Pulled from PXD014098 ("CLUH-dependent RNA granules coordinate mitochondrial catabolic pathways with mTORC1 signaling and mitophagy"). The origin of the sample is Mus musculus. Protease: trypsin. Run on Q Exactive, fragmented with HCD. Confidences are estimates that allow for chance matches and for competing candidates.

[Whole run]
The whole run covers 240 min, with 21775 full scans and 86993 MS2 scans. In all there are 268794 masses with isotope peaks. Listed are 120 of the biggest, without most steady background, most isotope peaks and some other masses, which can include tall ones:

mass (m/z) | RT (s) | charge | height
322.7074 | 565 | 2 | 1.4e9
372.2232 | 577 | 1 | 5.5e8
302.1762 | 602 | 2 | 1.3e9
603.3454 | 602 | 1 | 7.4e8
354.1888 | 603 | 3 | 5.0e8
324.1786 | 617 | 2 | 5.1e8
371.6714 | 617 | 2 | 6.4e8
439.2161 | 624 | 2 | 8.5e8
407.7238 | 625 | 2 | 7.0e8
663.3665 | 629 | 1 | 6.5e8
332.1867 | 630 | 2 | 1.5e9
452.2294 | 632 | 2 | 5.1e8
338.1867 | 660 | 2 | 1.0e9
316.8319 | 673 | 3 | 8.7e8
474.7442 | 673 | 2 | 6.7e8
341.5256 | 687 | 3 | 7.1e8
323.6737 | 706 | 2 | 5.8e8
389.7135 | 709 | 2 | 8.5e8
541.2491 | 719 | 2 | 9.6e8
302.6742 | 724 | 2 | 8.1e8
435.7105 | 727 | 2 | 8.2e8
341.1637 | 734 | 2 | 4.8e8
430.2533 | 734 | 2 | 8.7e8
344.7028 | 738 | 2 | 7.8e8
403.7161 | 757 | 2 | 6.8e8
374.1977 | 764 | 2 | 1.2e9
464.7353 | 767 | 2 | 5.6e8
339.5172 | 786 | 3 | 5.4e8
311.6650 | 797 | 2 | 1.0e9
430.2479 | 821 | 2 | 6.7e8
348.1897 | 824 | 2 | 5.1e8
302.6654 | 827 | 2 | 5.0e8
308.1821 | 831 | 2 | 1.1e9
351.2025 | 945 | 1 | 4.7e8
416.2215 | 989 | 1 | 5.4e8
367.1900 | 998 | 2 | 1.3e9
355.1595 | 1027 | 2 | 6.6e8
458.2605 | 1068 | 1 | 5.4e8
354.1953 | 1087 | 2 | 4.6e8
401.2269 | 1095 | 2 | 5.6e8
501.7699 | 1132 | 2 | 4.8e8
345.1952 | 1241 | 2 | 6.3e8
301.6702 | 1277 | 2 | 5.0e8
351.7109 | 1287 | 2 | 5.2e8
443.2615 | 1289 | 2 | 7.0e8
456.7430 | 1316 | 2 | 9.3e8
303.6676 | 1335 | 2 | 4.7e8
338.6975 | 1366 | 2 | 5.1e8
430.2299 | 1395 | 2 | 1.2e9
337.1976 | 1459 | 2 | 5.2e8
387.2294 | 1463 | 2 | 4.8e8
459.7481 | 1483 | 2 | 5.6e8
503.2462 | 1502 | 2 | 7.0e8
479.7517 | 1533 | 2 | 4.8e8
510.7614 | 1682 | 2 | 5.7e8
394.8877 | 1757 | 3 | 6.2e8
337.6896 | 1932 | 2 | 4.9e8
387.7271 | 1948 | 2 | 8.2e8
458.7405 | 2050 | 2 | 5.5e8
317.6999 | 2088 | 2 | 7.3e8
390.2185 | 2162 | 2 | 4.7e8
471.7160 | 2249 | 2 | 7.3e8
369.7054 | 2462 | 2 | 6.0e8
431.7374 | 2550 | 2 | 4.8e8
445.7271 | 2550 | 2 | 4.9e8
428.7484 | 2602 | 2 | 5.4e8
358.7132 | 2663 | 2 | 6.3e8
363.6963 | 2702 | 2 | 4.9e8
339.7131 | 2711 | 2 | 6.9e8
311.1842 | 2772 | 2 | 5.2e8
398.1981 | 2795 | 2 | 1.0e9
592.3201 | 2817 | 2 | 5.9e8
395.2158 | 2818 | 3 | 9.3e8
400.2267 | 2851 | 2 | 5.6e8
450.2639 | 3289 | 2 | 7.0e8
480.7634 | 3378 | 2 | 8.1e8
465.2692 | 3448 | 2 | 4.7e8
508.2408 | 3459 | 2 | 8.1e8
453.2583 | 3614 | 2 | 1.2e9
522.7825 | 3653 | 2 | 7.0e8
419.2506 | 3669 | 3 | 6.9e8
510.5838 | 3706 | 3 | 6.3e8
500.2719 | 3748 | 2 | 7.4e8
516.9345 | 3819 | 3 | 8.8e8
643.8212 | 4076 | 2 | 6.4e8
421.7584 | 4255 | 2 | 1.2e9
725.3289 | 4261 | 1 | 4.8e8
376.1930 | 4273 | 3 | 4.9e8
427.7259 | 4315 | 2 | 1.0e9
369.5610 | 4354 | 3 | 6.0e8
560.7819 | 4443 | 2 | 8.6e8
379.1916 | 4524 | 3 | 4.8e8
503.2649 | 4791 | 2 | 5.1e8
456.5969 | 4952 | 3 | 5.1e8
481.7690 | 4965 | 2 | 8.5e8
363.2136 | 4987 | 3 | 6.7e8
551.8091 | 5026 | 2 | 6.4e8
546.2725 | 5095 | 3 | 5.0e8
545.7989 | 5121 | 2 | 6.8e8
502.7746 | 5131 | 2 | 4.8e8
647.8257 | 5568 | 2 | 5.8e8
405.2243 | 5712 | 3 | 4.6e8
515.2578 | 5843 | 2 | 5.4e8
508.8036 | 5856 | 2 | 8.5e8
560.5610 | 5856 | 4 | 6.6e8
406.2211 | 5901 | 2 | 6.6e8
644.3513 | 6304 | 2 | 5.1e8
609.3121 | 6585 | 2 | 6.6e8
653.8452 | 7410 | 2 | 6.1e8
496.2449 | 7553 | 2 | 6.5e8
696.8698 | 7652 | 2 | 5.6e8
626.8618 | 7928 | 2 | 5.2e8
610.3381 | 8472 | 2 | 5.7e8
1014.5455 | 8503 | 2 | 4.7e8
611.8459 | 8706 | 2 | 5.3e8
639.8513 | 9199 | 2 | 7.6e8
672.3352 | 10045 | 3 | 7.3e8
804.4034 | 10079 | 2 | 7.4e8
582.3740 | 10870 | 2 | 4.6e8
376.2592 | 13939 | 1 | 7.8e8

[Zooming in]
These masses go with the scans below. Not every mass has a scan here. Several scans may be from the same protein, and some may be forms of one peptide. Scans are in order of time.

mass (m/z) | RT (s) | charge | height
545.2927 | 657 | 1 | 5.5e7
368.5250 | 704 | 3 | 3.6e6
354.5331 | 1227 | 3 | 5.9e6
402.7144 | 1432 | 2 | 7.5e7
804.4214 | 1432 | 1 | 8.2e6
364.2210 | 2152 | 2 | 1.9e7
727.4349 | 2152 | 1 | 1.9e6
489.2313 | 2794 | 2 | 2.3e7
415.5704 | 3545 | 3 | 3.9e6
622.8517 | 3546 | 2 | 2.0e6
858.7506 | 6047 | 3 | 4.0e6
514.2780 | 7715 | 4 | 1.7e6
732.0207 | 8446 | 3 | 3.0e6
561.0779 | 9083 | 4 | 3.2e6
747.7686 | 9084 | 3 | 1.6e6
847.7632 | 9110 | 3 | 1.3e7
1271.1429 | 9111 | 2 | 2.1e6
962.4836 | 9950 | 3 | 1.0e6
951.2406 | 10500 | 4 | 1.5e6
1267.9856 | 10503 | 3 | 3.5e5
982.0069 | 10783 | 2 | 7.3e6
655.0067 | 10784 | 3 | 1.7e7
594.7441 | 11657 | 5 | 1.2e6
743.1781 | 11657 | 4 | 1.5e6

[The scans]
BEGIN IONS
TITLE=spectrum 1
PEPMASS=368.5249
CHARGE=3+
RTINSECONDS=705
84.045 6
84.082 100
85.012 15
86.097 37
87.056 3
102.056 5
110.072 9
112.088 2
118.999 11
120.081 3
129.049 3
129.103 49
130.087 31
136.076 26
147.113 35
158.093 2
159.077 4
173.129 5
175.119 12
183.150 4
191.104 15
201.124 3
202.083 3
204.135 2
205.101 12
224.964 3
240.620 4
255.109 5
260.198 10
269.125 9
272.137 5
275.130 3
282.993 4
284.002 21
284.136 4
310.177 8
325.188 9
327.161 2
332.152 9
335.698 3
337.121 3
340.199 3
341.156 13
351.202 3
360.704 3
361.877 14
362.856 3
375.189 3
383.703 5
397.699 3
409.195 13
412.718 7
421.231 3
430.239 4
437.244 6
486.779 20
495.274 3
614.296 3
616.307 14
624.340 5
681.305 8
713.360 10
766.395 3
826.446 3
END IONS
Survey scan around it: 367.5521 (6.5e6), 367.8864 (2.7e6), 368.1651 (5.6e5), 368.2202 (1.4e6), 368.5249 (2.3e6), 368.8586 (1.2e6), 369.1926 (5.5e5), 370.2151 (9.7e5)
First choice: RDHASNIYK
How sure: very strong, 99%
Source protein: CD151 antigen (Cd151, O35566)
Assigned peaks:
84.082  Imm-K-NH3
86.097  Imm-L/I
87.056  Imm-N
110.072  Imm-H
112.088  Imm-R-NH3
129.103  y1-H2O
130.087  y1-NH3
136.076  Imm-Y
147.113  y1
205.101  b3++
240.620  b4++
255.109  b2-NH3
272.137  b2
275.130  b5-H2O++
284.136  b5++
310.177  y2
332.152  b6-H2O++
341.156  b6++
397.699  b7++
409.195  b3
624.340  y5
681.305  b6

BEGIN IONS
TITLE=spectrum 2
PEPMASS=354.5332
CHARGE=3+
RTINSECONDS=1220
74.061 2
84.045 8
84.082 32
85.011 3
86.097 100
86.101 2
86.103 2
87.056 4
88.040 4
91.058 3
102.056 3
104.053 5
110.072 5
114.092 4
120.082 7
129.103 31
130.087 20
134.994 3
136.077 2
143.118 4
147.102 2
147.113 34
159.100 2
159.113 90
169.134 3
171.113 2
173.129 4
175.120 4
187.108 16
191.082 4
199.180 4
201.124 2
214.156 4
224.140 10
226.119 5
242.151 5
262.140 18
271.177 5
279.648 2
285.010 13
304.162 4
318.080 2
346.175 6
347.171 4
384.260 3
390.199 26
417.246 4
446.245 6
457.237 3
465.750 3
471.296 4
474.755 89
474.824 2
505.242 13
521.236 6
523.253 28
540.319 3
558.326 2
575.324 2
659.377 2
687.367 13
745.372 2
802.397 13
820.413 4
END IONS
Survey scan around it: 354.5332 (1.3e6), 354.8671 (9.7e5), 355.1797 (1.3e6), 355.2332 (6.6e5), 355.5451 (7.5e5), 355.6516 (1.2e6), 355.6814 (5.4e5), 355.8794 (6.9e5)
First choice: unassigned

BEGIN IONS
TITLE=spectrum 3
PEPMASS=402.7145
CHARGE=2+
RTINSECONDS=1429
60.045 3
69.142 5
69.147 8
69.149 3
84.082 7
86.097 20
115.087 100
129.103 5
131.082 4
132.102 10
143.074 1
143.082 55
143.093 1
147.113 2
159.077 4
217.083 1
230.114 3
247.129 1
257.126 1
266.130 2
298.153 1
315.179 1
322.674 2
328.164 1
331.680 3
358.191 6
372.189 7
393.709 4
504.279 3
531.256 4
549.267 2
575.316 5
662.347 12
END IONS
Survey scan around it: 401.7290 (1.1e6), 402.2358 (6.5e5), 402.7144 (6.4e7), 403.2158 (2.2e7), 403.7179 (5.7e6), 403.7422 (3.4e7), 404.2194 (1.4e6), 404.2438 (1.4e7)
First choice: AASARTDL
How sure: very strong, 99%
Source protein: Mesencephalic astrocyte-derived neurotrophic factor (Manf, Q9CXI5)
Assigned peaks:
60.045  Imm-S
86.097  Imm-L/I
115.087  a2
131.082  int(AS-CO)
132.102  y1
143.082  b2
159.077  int(AS)
217.083  int(TD)
230.114  b3
247.129  y2
315.179  int(SAR)
322.674  y6-H2O++
328.164  b7-H2O++
331.680  y6++
358.191  y7-H2O++
393.709  prec-H2O++
504.279  y4
575.316  y5
662.347  y6

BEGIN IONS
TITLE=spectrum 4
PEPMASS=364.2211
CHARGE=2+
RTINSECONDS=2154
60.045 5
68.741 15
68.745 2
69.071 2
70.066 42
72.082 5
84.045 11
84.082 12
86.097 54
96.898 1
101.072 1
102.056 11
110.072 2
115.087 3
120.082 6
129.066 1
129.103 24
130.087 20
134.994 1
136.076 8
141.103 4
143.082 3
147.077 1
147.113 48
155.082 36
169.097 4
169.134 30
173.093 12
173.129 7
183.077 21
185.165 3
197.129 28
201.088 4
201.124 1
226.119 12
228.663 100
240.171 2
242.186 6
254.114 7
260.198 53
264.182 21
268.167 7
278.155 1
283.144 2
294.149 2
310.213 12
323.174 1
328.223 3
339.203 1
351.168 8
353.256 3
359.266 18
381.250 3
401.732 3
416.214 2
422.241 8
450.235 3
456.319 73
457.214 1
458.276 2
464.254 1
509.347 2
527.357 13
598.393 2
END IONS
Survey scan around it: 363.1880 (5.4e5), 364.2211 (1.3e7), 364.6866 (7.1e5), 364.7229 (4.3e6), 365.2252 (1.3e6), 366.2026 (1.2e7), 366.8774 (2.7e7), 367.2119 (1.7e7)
First choice: EAAPVIK
How sure: very strong, 99%
Source protein: ATP-dependent (S)-NAD(P)H-hydrate dehydratase (Naxd, Q9CZ42)
Assigned peaks:
70.066  Imm-P
72.082  Imm-V
84.045  Imm-E-H2O
84.082  Imm-K-NH3
86.097  Imm-L/I
102.056  a1
115.087  int(AA-CO)
129.103  y1-H2O
130.087  y1-NH3
141.103  int(AP-CO)
143.082  int(AA)
147.113  y1
169.097  int(AP)
169.134  int(PV-CO)
173.093  a2
183.077  b2-H2O
197.129  int(PV)
201.088  b2
228.663  y4++
242.186  y2-H2O
254.114  b3-H2O
260.198  y2
264.182  y5++
268.167  int(APV)
310.213  int(PVI)
339.203  int(AAPV)
351.168  b4-H2O
359.266  y3
381.250  int(APVI)
450.235  b5-H2O
456.319  y4
527.357  y5
598.393  y6

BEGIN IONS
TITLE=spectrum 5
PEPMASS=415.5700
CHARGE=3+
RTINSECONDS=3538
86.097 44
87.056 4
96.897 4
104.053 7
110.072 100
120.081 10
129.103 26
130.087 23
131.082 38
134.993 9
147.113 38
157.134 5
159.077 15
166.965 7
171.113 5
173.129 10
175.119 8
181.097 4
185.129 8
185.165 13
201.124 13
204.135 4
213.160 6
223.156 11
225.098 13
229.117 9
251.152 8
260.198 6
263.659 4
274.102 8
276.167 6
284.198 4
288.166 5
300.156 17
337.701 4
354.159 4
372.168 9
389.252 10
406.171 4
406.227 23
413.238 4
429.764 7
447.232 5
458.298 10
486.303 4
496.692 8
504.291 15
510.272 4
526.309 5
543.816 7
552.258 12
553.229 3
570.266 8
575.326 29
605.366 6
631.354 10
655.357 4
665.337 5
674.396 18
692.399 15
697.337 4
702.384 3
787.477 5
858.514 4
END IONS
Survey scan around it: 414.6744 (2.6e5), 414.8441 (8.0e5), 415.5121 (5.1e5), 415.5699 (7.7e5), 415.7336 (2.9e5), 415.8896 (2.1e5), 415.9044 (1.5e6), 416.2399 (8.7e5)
First choice: SADIALVAGGSRK
How sure: very strong, 99%
Source protein: Large ribosomal subunit protein uL2m (Mrpl2, Q9D773)
Assigned peaks:
86.097  Imm-L/I
129.103  y1-H2O
130.087  y1-NH3
131.082  a2
147.113  y1
159.077  b2
274.102  b3
284.198  int(ALV)
288.166  y6++
300.156  int(ADI)
337.701  y7++
413.238  int(DIAL)
429.764  y9++
486.303  y10++
504.291  y5
543.816  y11++
575.326  y6
674.396  y7
787.477  y8
858.514  y9

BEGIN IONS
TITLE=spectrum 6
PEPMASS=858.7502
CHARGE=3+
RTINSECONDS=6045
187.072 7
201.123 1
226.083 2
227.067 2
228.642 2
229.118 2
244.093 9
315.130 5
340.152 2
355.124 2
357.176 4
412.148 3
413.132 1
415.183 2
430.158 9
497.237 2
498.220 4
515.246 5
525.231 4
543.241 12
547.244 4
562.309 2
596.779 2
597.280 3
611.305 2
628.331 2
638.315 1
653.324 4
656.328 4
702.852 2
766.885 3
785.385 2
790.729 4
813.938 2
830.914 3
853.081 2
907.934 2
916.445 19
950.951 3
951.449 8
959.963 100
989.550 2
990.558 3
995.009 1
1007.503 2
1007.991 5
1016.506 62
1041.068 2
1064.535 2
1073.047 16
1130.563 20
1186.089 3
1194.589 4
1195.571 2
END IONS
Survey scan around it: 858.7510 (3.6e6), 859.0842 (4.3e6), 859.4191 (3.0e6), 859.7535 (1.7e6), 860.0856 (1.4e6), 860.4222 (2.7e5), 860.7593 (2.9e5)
First choice: GEQDLISNGQQVLVC[+57.0215]NQEGSSRR
How sure: very strong, 99%
Source protein: ATP-dependent (S)-NAD(P)H-hydrate dehydratase (Naxd, Q9CZ42)
Assigned peaks:
187.072  b2
201.123  int(IS)
229.118  int(DL)
244.093  int(QD)
315.130  b3
357.176  int(QDL)
412.148  b4-H2O
413.132  b4-NH3
430.158  b4
515.246  a5
525.231  b5-H2O
543.241  b5
547.244  y9++
562.309  y5
596.779  y10++
597.280  y10++ M+1
628.331  a6
638.315  b6-H2O
653.324  y11++
656.328  b6
702.852  y12++
766.885  y13++
830.914  y14++
853.081  prec-NH3+++
907.934  y16-NH3++
916.445  y16++
950.951  y17-H2O++
951.449  y17-NH3++
959.963  y17++
1007.503  y18-H2O++
1007.991  y18-NH3++
1016.506  y18++
1064.535  y19-NH3++
1073.047  y19++
1130.563  y20++
1194.589  y21++

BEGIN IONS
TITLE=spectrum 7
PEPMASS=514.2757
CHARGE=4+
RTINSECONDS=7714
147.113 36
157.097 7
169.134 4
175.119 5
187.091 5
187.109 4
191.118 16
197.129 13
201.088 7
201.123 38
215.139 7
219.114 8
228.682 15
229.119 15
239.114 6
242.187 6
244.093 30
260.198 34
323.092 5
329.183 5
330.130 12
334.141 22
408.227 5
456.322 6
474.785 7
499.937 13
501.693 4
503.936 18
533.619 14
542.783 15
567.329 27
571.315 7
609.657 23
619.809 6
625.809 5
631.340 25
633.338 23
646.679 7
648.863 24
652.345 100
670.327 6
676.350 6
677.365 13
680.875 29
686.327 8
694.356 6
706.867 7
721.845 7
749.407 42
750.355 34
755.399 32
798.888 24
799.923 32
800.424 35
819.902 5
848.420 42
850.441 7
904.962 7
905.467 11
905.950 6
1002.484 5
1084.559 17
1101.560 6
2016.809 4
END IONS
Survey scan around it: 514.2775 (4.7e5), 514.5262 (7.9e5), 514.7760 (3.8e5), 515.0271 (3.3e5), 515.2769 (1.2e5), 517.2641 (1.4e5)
Compared with scan 4, the neutral mass is about 1326.65 Da heavier. The peaks in common include that scan's y1, y2 and y4.
First choice: VGADLTHVFC[+57.0215]AREAAPVIK
How sure: very strong, 99%
Source protein: ATP-dependent (S)-NAD(P)H-hydrate dehydratase (Naxd, Q9CZ42)
Assigned peaks:
147.113  y1
157.097  b2
169.134  int(PV-CO)
197.129  int(PV)
201.088  int(EA)
201.123  int(DL-CO)
215.139  int(LT)
229.119  int(DL)
239.114  int(TH)
242.187  y2-H2O
244.093  int(GAD)
260.198  y2
456.322  y4
499.937  y13+++
533.619  y14+++
571.315  y15+++
609.657  y16+++
631.340  y11++
633.338  y17+++
652.345  y18+++
676.350  b7-H2O
680.875  y12++
694.356  b7
749.407  y13++
799.923  y14++
800.424  y14++ M+1
848.420  b16++
905.467  y16-NH3++

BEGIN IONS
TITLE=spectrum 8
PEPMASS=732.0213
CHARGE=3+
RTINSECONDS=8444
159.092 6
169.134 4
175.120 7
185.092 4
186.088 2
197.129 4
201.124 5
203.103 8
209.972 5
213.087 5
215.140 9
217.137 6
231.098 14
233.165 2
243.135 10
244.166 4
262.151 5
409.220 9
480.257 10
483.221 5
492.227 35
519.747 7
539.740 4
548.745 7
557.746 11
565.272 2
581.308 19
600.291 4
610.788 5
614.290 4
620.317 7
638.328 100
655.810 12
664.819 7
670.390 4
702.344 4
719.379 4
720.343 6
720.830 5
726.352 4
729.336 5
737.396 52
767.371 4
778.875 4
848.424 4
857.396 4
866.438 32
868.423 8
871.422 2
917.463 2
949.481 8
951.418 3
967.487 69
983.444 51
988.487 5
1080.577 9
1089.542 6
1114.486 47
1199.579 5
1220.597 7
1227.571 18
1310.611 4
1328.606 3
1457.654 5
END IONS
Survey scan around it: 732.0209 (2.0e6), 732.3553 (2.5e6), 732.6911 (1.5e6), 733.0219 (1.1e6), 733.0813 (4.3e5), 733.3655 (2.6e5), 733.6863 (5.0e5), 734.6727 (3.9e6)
First choice: YGRSTTTTDMITEVGTAFSR
How sure: very strong, 99%
Source protein: ATP-dependent (S)-NAD(P)H-hydrate dehydratase (Naxd, Q9CZ42)
Assigned peaks:
175.120  y1
185.092  int(TT-H2O)
197.129  int(IT-H2O)
203.103  int(TT)
213.087  int(TE-H2O)
215.140  int(IT)
231.098  int(TE)
262.151  y2
409.220  y3
480.257  y4
483.221  b9-H2O++
492.227  b9++
548.745  b10-H2O++
557.746  b10++
565.272  b5
581.308  y5
614.290  b11++
620.317  y6-H2O
638.328  y6
655.810  b12-H2O++
664.819  b12++
719.379  y7-H2O
726.352  prec-NH3+++
729.336  b13++
737.396  y7
767.371  b7
778.875  b14++
848.424  y8-H2O
857.396  y16-NH3++
866.438  y8
868.423  b8
949.481  y9-H2O
967.487  y9
983.444  b9
1080.577  y10
1114.486  b10
1199.579  a11
1227.571  b11
1310.611  b12-H2O
1328.606  b12
1457.654  b13

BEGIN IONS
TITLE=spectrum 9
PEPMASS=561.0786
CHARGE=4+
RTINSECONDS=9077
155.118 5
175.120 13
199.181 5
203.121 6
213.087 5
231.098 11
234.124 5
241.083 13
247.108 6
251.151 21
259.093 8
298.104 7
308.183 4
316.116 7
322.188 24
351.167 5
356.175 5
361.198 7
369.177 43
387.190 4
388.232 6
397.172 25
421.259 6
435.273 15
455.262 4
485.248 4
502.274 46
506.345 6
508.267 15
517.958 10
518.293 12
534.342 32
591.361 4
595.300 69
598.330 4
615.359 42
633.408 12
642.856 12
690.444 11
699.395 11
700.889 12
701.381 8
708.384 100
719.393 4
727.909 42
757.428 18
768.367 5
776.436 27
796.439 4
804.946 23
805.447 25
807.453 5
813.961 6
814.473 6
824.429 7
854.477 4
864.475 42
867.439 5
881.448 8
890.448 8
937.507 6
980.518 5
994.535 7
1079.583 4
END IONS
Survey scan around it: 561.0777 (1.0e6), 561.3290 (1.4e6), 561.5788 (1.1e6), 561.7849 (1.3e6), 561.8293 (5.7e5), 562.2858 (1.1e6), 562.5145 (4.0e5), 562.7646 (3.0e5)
First choice: LHALVVGPGLGRDDLLLNNVR
How sure: very strong, 99%
Source protein: ATP-dependent (S)-NAD(P)H-hydrate dehydratase (Naxd, Q9CZ42)
Assigned peaks:
175.120  y1
251.151  b2
308.183  y5++
322.188  b3
388.232  y3
421.259  int(HALV)
435.273  b4
455.262  int(LLNN)
485.248  y4-NH3
502.274  y4
506.345  a5
517.958  y14+++
518.293  y14+++ M+1
534.342  b5
598.330  y5-NH3
615.359  y5
633.408  b6
642.856  y11++
699.395  y12++
700.889  b14++
719.393  y13-NH3++
727.909  y13++
757.428  b15++
776.436  y14++
796.439  y15-NH3++
804.946  y15++
805.447  y15++ M+1
854.477  y16++

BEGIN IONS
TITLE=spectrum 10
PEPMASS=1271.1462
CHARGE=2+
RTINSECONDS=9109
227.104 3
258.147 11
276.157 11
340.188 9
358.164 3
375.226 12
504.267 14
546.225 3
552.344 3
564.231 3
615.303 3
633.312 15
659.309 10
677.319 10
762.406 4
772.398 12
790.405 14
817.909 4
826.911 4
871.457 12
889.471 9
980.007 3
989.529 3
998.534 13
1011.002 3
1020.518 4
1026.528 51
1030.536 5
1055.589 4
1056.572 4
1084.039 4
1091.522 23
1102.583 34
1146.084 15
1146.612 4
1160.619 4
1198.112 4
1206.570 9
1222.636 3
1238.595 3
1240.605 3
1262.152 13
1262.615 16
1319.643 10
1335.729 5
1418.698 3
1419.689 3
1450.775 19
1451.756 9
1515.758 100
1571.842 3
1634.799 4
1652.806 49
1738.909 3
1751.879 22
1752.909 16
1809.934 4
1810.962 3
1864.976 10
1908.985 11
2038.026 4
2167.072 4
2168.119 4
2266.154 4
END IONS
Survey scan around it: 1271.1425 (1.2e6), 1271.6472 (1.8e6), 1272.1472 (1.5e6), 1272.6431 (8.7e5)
First choice: SYSPELIVHPVLDSSNAVEEVEK
How sure: very strong, 99%
Source protein: ATP-dependent (S)-NAD(P)H-hydrate dehydratase (Naxd, Q9CZ42)
Assigned peaks:
227.104  int(PE)
258.147  y2-H2O
276.157  y2
340.188  int(PEL)
358.164  int(VEE)
375.226  y3
504.267  y4
546.225  b5-H2O
552.344  int(PELIV)
564.231  b5
615.303  y5-H2O
633.312  y5
659.309  b6-H2O
677.319  b6
762.406  a7
772.398  b7-H2O
790.405  b7
817.909  y15-H2O++
826.911  y15++
871.457  b8-H2O
889.471  b8
989.529  y18++
998.534  a9
1011.002  b19-NH3++
1026.528  b9
1084.039  b20++
1091.522  y10
1102.583  y20++
1146.084  y21++
1206.570  y11
1222.636  b11
1262.152  prec-H2O++
1262.615  prec-NH3++
1319.643  y12
1335.729  b12
1418.698  y13
1419.689  y13 M+1
1450.775  b13
1515.758  y14
1634.799  y15-H2O
1652.806  y15
1751.879  y16
1809.934  b17
1864.976  y17
1908.985  b18
2038.026  b19
2167.072  b20
2266.154  b21

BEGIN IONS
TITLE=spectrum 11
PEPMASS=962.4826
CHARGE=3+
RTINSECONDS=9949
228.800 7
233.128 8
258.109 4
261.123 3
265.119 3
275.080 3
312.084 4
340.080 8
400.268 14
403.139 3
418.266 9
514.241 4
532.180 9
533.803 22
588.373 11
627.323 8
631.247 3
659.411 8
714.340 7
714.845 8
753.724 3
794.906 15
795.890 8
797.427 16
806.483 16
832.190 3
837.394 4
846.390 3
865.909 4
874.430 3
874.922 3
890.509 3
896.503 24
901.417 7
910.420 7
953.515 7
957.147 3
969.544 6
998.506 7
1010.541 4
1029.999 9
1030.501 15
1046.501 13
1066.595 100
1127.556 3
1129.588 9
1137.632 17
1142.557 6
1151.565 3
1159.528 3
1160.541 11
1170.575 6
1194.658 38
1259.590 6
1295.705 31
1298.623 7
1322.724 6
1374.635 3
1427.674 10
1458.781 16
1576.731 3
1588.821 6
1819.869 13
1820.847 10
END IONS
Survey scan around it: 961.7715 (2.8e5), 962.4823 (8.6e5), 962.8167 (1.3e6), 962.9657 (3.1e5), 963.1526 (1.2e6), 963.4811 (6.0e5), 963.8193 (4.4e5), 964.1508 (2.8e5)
First choice: GQDGRIGIVGGC[+57.0215]QEYTGAPYFAGISALK
How sure: very strong, 99%
Source protein: ATP-dependent (S)-NAD(P)H-hydrate dehydratase (Naxd, Q9CZ42)
Assigned peaks:
233.128  int(PY-CO)
258.109  int(QE)
261.123  int(PY)
265.119  int(YT)
275.080  int(GGC[+57.0215])
403.139  int(GGC[+57.0215]Q)
418.266  y4
514.241  b5
533.803  y10++
588.373  y6
627.323  b6
659.411  y7
714.340  b14++
714.845  b14++ M+1
797.427  b8
806.483  y8
837.394  b16-H2O++
846.390  b16++
865.909  b17-H2O++
896.503  b9
901.417  b18-H2O++
910.420  b18++
953.515  b10
969.544  y9
1010.541  b11
1066.595  y10
1137.632  y11
1170.575  b12
1194.658  y12
1295.705  y13
1298.623  b13
1427.674  b14
1458.781  y14
1819.869  b18

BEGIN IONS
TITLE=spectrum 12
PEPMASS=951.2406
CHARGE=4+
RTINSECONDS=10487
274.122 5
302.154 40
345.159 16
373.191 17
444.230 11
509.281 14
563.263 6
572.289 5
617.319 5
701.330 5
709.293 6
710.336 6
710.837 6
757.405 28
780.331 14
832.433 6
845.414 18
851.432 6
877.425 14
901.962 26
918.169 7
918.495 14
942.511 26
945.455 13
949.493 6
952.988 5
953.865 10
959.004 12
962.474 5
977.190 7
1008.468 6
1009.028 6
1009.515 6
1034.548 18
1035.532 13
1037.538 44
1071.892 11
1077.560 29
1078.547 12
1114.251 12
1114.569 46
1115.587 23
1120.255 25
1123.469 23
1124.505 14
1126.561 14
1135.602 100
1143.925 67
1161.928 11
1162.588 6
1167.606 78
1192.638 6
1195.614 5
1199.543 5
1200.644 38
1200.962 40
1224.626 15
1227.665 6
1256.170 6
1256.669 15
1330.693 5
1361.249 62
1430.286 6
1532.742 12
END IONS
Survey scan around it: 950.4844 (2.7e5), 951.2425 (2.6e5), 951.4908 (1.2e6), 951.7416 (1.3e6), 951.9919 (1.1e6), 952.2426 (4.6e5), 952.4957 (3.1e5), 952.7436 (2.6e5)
First choice: MAVAAQEGDAHPLGALPVGTLINNVESEPGRGAQYIR
How sure: very strong, 99%
Source protein: Large ribosomal subunit protein uL2m (Mrpl2, Q9D773)
Assigned peaks:
302.154  b3
373.191  b4
444.230  b5
509.281  y9++
572.289  b6
617.319  y11++
701.330  b7
710.336  b15++
710.837  b15++ M+1
757.405  y21+++
845.414  y15++
901.962  y16++
949.493  y17-H2O++
977.190  y28+++
1009.028  y18++
1034.548  y30+++
1037.538  y19++
1077.560  y31+++
1078.547  y20-NH3++
1120.255  y32+++
1135.602  y21++
1143.925  y33+++
1162.588  b24-NH3++
1167.606  y34+++
1227.665  y23++
1256.170  y24++
1256.669  y24++ M+1
1361.249  y26++
1532.742  b16

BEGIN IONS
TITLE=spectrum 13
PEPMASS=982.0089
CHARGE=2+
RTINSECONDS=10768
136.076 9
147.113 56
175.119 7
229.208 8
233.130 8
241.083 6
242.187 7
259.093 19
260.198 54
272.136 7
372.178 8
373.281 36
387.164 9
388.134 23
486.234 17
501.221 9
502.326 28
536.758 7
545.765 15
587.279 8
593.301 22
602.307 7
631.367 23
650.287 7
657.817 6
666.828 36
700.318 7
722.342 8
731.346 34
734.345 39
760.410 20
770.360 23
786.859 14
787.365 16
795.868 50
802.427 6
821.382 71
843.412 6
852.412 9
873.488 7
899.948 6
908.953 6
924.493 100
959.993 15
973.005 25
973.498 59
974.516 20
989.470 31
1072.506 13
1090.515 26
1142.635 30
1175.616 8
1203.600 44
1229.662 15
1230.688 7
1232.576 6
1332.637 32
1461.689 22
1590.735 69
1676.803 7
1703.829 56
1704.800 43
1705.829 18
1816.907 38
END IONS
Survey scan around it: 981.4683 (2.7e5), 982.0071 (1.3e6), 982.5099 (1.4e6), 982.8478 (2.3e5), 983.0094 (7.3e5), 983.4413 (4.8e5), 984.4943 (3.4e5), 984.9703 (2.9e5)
First choice: DRDVTFSPATIEEELIK
How sure: very strong, 99%
Source protein: Mesencephalic astrocyte-derived neurotrophic factor (Manf, Q9CXI5)
Assigned peaks:
147.113  y1
241.083  int(EE-H2O)
242.187  y2-H2O
259.093  int(EE)
260.198  y2
272.136  b2
372.178  int(IEE)
373.281  y3
387.164  b3
388.134  int(EEE)
486.234  b4
501.221  int(IEEE)
502.326  y4
536.758  b10-H2O++
545.765  b10++
587.279  b5
593.301  b11-H2O++
602.307  b11++
631.367  y5
657.817  b12-H2O++
666.828  b12++
722.342  b13-H2O++
731.346  b13++
734.345  b6
760.410  y6
786.859  b14-H2O++
787.365  b14-NH3++
795.868  b14++
821.382  b7
843.412  b15-H2O++
852.412  b15++
873.488  y7
899.948  b16-H2O++
908.953  b16++
924.493  y16++
973.005  prec-H2O++
973.498  prec-NH3++
989.470  b9
1072.506  b10-H2O
1090.515  b10
1142.635  y10
1175.616  a11
1203.600  b11
1229.662  y11
1332.637  b12
1461.689  b13
1590.735  b14
1703.829  b15
1816.907  b16

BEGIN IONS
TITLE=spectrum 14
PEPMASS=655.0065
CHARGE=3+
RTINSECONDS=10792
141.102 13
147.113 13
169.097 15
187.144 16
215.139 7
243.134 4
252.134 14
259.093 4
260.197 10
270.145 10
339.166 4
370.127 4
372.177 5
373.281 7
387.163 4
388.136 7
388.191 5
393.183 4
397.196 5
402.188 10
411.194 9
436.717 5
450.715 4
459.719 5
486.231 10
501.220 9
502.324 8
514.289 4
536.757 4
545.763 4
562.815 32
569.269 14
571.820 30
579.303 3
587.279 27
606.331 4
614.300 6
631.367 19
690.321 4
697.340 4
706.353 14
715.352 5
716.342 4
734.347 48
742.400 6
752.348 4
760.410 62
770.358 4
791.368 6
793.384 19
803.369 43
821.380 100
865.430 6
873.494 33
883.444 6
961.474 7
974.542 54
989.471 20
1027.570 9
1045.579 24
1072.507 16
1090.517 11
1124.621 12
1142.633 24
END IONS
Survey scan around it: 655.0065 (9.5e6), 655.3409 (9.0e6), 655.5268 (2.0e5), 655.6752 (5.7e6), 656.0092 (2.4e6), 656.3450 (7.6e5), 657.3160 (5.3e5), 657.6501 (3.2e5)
Same neutral mass as scan 13, in a different charge state and at about the same time. Recurring here: scan 13's y1, y2, y3, y4, y5, y6, y7 and y10.
First choice: DRDVTFSPATIEEELIK
How sure: very strong, 99%
Source protein: Mesencephalic astrocyte-derived neurotrophic factor (Manf, Q9CXI5)
Assigned peaks:
141.102  int(PA-CO)
147.113  y1
169.097  int(PA)
187.144  y3++
215.139  int(TI)
243.134  int(IE)
252.134  int(PAT-H2O)
259.093  int(EE)
260.197  y2
270.145  int(PAT)
370.127  int(EEE-H2O)
372.177  int(IEE)
373.281  y3
387.163  b3
388.136  int(EEE)
402.188  b7-H2O++
411.194  b7++
450.715  b8-H2O++
459.719  b8++
486.231  b4
501.220  int(IEEE)
502.324  y4
514.289  y9-H2O++
536.757  b10-H2O++
545.763  b10++
562.815  y10-H2O++
569.269  b5-H2O
571.820  y10++
587.279  b5
606.331  y11-H2O++
631.367  y5
706.353  a6
716.342  b6-H2O
734.347  b6
742.400  y6-H2O
760.410  y6
793.384  a7
803.369  b7-H2O
821.380  b7
873.494  y7
961.474  a9
974.542  y8
989.471  b9
1027.570  y9-H2O
1045.579  y9
1072.507  b10-H2O
1090.517  b10
1124.621  y10-H2O
1142.633  y10

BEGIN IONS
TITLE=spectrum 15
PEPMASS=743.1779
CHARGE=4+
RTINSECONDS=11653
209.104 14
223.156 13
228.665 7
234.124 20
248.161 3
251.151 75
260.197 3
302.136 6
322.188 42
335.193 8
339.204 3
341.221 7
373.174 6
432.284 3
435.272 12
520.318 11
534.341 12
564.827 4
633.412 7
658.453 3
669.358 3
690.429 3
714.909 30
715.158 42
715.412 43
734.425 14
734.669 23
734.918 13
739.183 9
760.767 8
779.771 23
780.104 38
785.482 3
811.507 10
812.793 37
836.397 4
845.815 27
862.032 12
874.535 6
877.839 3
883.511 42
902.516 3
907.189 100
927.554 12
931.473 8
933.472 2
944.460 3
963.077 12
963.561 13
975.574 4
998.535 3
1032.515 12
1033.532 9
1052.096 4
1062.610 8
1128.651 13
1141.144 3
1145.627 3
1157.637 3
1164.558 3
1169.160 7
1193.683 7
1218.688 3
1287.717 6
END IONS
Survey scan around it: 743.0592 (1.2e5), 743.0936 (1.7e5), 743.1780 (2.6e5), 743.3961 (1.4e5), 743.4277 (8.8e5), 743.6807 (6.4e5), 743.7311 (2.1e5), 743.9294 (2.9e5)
Relative to scan 9, this peptide measures about 728.40 Da heavier. The peaks in common include that scan's b2, b3, b4, b5 and b6. Moved by the same mass, divided by the ion's charge: that scan's y15++ to 1169.160 (y22++ here), y16++ to 1218.688 (y23++ here).
First choice: LHALVVGPGLGRDDLLLNNVRGILESTK
How sure: strong, 90%
Source protein: ATP-dependent (S)-NAD(P)H-hydrate dehydratase (Naxd, Q9CZ42)
Assigned peaks:
209.104  int(HA)
223.156  a2
248.161  y2
251.151  b2
322.188  b3
335.193  y3
341.221  int(LLN)
435.272  b4
534.341  b5
633.412  b6
690.429  b7
714.909  y27++++
715.158  y27++++ M+1
715.412  y27++++ M+2
760.767  b22+++
779.771  y22+++
780.104  y22+++ M+1
812.793  y23+++
845.815  y24+++
883.511  y25+++
907.189  y26+++
1169.160  y22++
1218.688  y23++

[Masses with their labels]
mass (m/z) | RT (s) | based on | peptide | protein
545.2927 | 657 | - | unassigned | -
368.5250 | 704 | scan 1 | RDHASNIYK | Cd151
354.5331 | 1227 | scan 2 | unassigned | -
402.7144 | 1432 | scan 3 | AASARTDL | Manf
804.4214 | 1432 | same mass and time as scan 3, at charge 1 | AASARTDL | Manf
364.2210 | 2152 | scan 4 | EAAPVIK | Naxd
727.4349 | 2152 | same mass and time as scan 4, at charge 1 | EAAPVIK | Naxd
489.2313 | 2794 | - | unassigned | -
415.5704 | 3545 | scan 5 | SADIALVAGGSRK | Mrpl2
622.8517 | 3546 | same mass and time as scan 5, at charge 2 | SADIALVAGGSRK | Mrpl2
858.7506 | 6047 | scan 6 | GEQDLISNGQQVLVC[+57.0215]NQEGSSRR | Naxd
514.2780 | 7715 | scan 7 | VGADLTHVFC[+57.0215]AREAAPVIK | Naxd
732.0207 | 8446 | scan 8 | YGRSTTTTDMITEVGTAFSR | Naxd
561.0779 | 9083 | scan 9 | LHALVVGPGLGRDDLLLNNVR | Naxd
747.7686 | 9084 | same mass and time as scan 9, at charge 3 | LHALVVGPGLGRDDLLLNNVR | Naxd
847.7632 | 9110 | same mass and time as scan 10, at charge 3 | SYSPELIVHPVLDSSNAVEEVEK | Naxd
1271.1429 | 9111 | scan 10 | SYSPELIVHPVLDSSNAVEEVEK | Naxd
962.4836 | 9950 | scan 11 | GQDGRIGIVGGC[+57.0215]QEYTGAPYFAGISALK | Naxd
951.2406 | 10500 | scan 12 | MAVAAQEGDAHPLGALPVGTLINNVESEPGRGAQYIR | Mrpl2
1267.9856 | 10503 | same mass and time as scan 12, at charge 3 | MAVAAQEGDAHPLGALPVGTLINNVESEPGRGAQYIR | Mrpl2
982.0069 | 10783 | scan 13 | DRDVTFSPATIEEELIK | Manf
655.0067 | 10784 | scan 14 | DRDVTFSPATIEEELIK | Manf
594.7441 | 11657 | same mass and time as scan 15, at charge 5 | LHALVVGPGLGRDDLLLNNVRGILESTK | Naxd
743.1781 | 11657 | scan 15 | LHALVVGPGLGRDDLLLNNVRGILESTK | Naxd

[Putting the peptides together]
- Scans 3, 13 and 14: 2 peptides of Mesencephalic astrocyte-derived neurotrophic factor (Manf, Q9CXI5). These scans cover residues 43-59 and 172-179 of its 179 residues.
- Scans 4, 6, 7, 8, 9, 10, 11 and 15: 8 peptides of ATP-dependent (S)-NAD(P)H-hydrate dehydratase (Naxd, Q9CZ42). These scans cover residues 67-136, 141-168, 243-265 and 320-339 of its 343 residues.
- Scans 5 and 12: 2 peptides of Large ribosomal subunit protein uL2m (Mrpl2, Q9D773). These scans cover residues 137-149 and 173-209 of its 306 residues.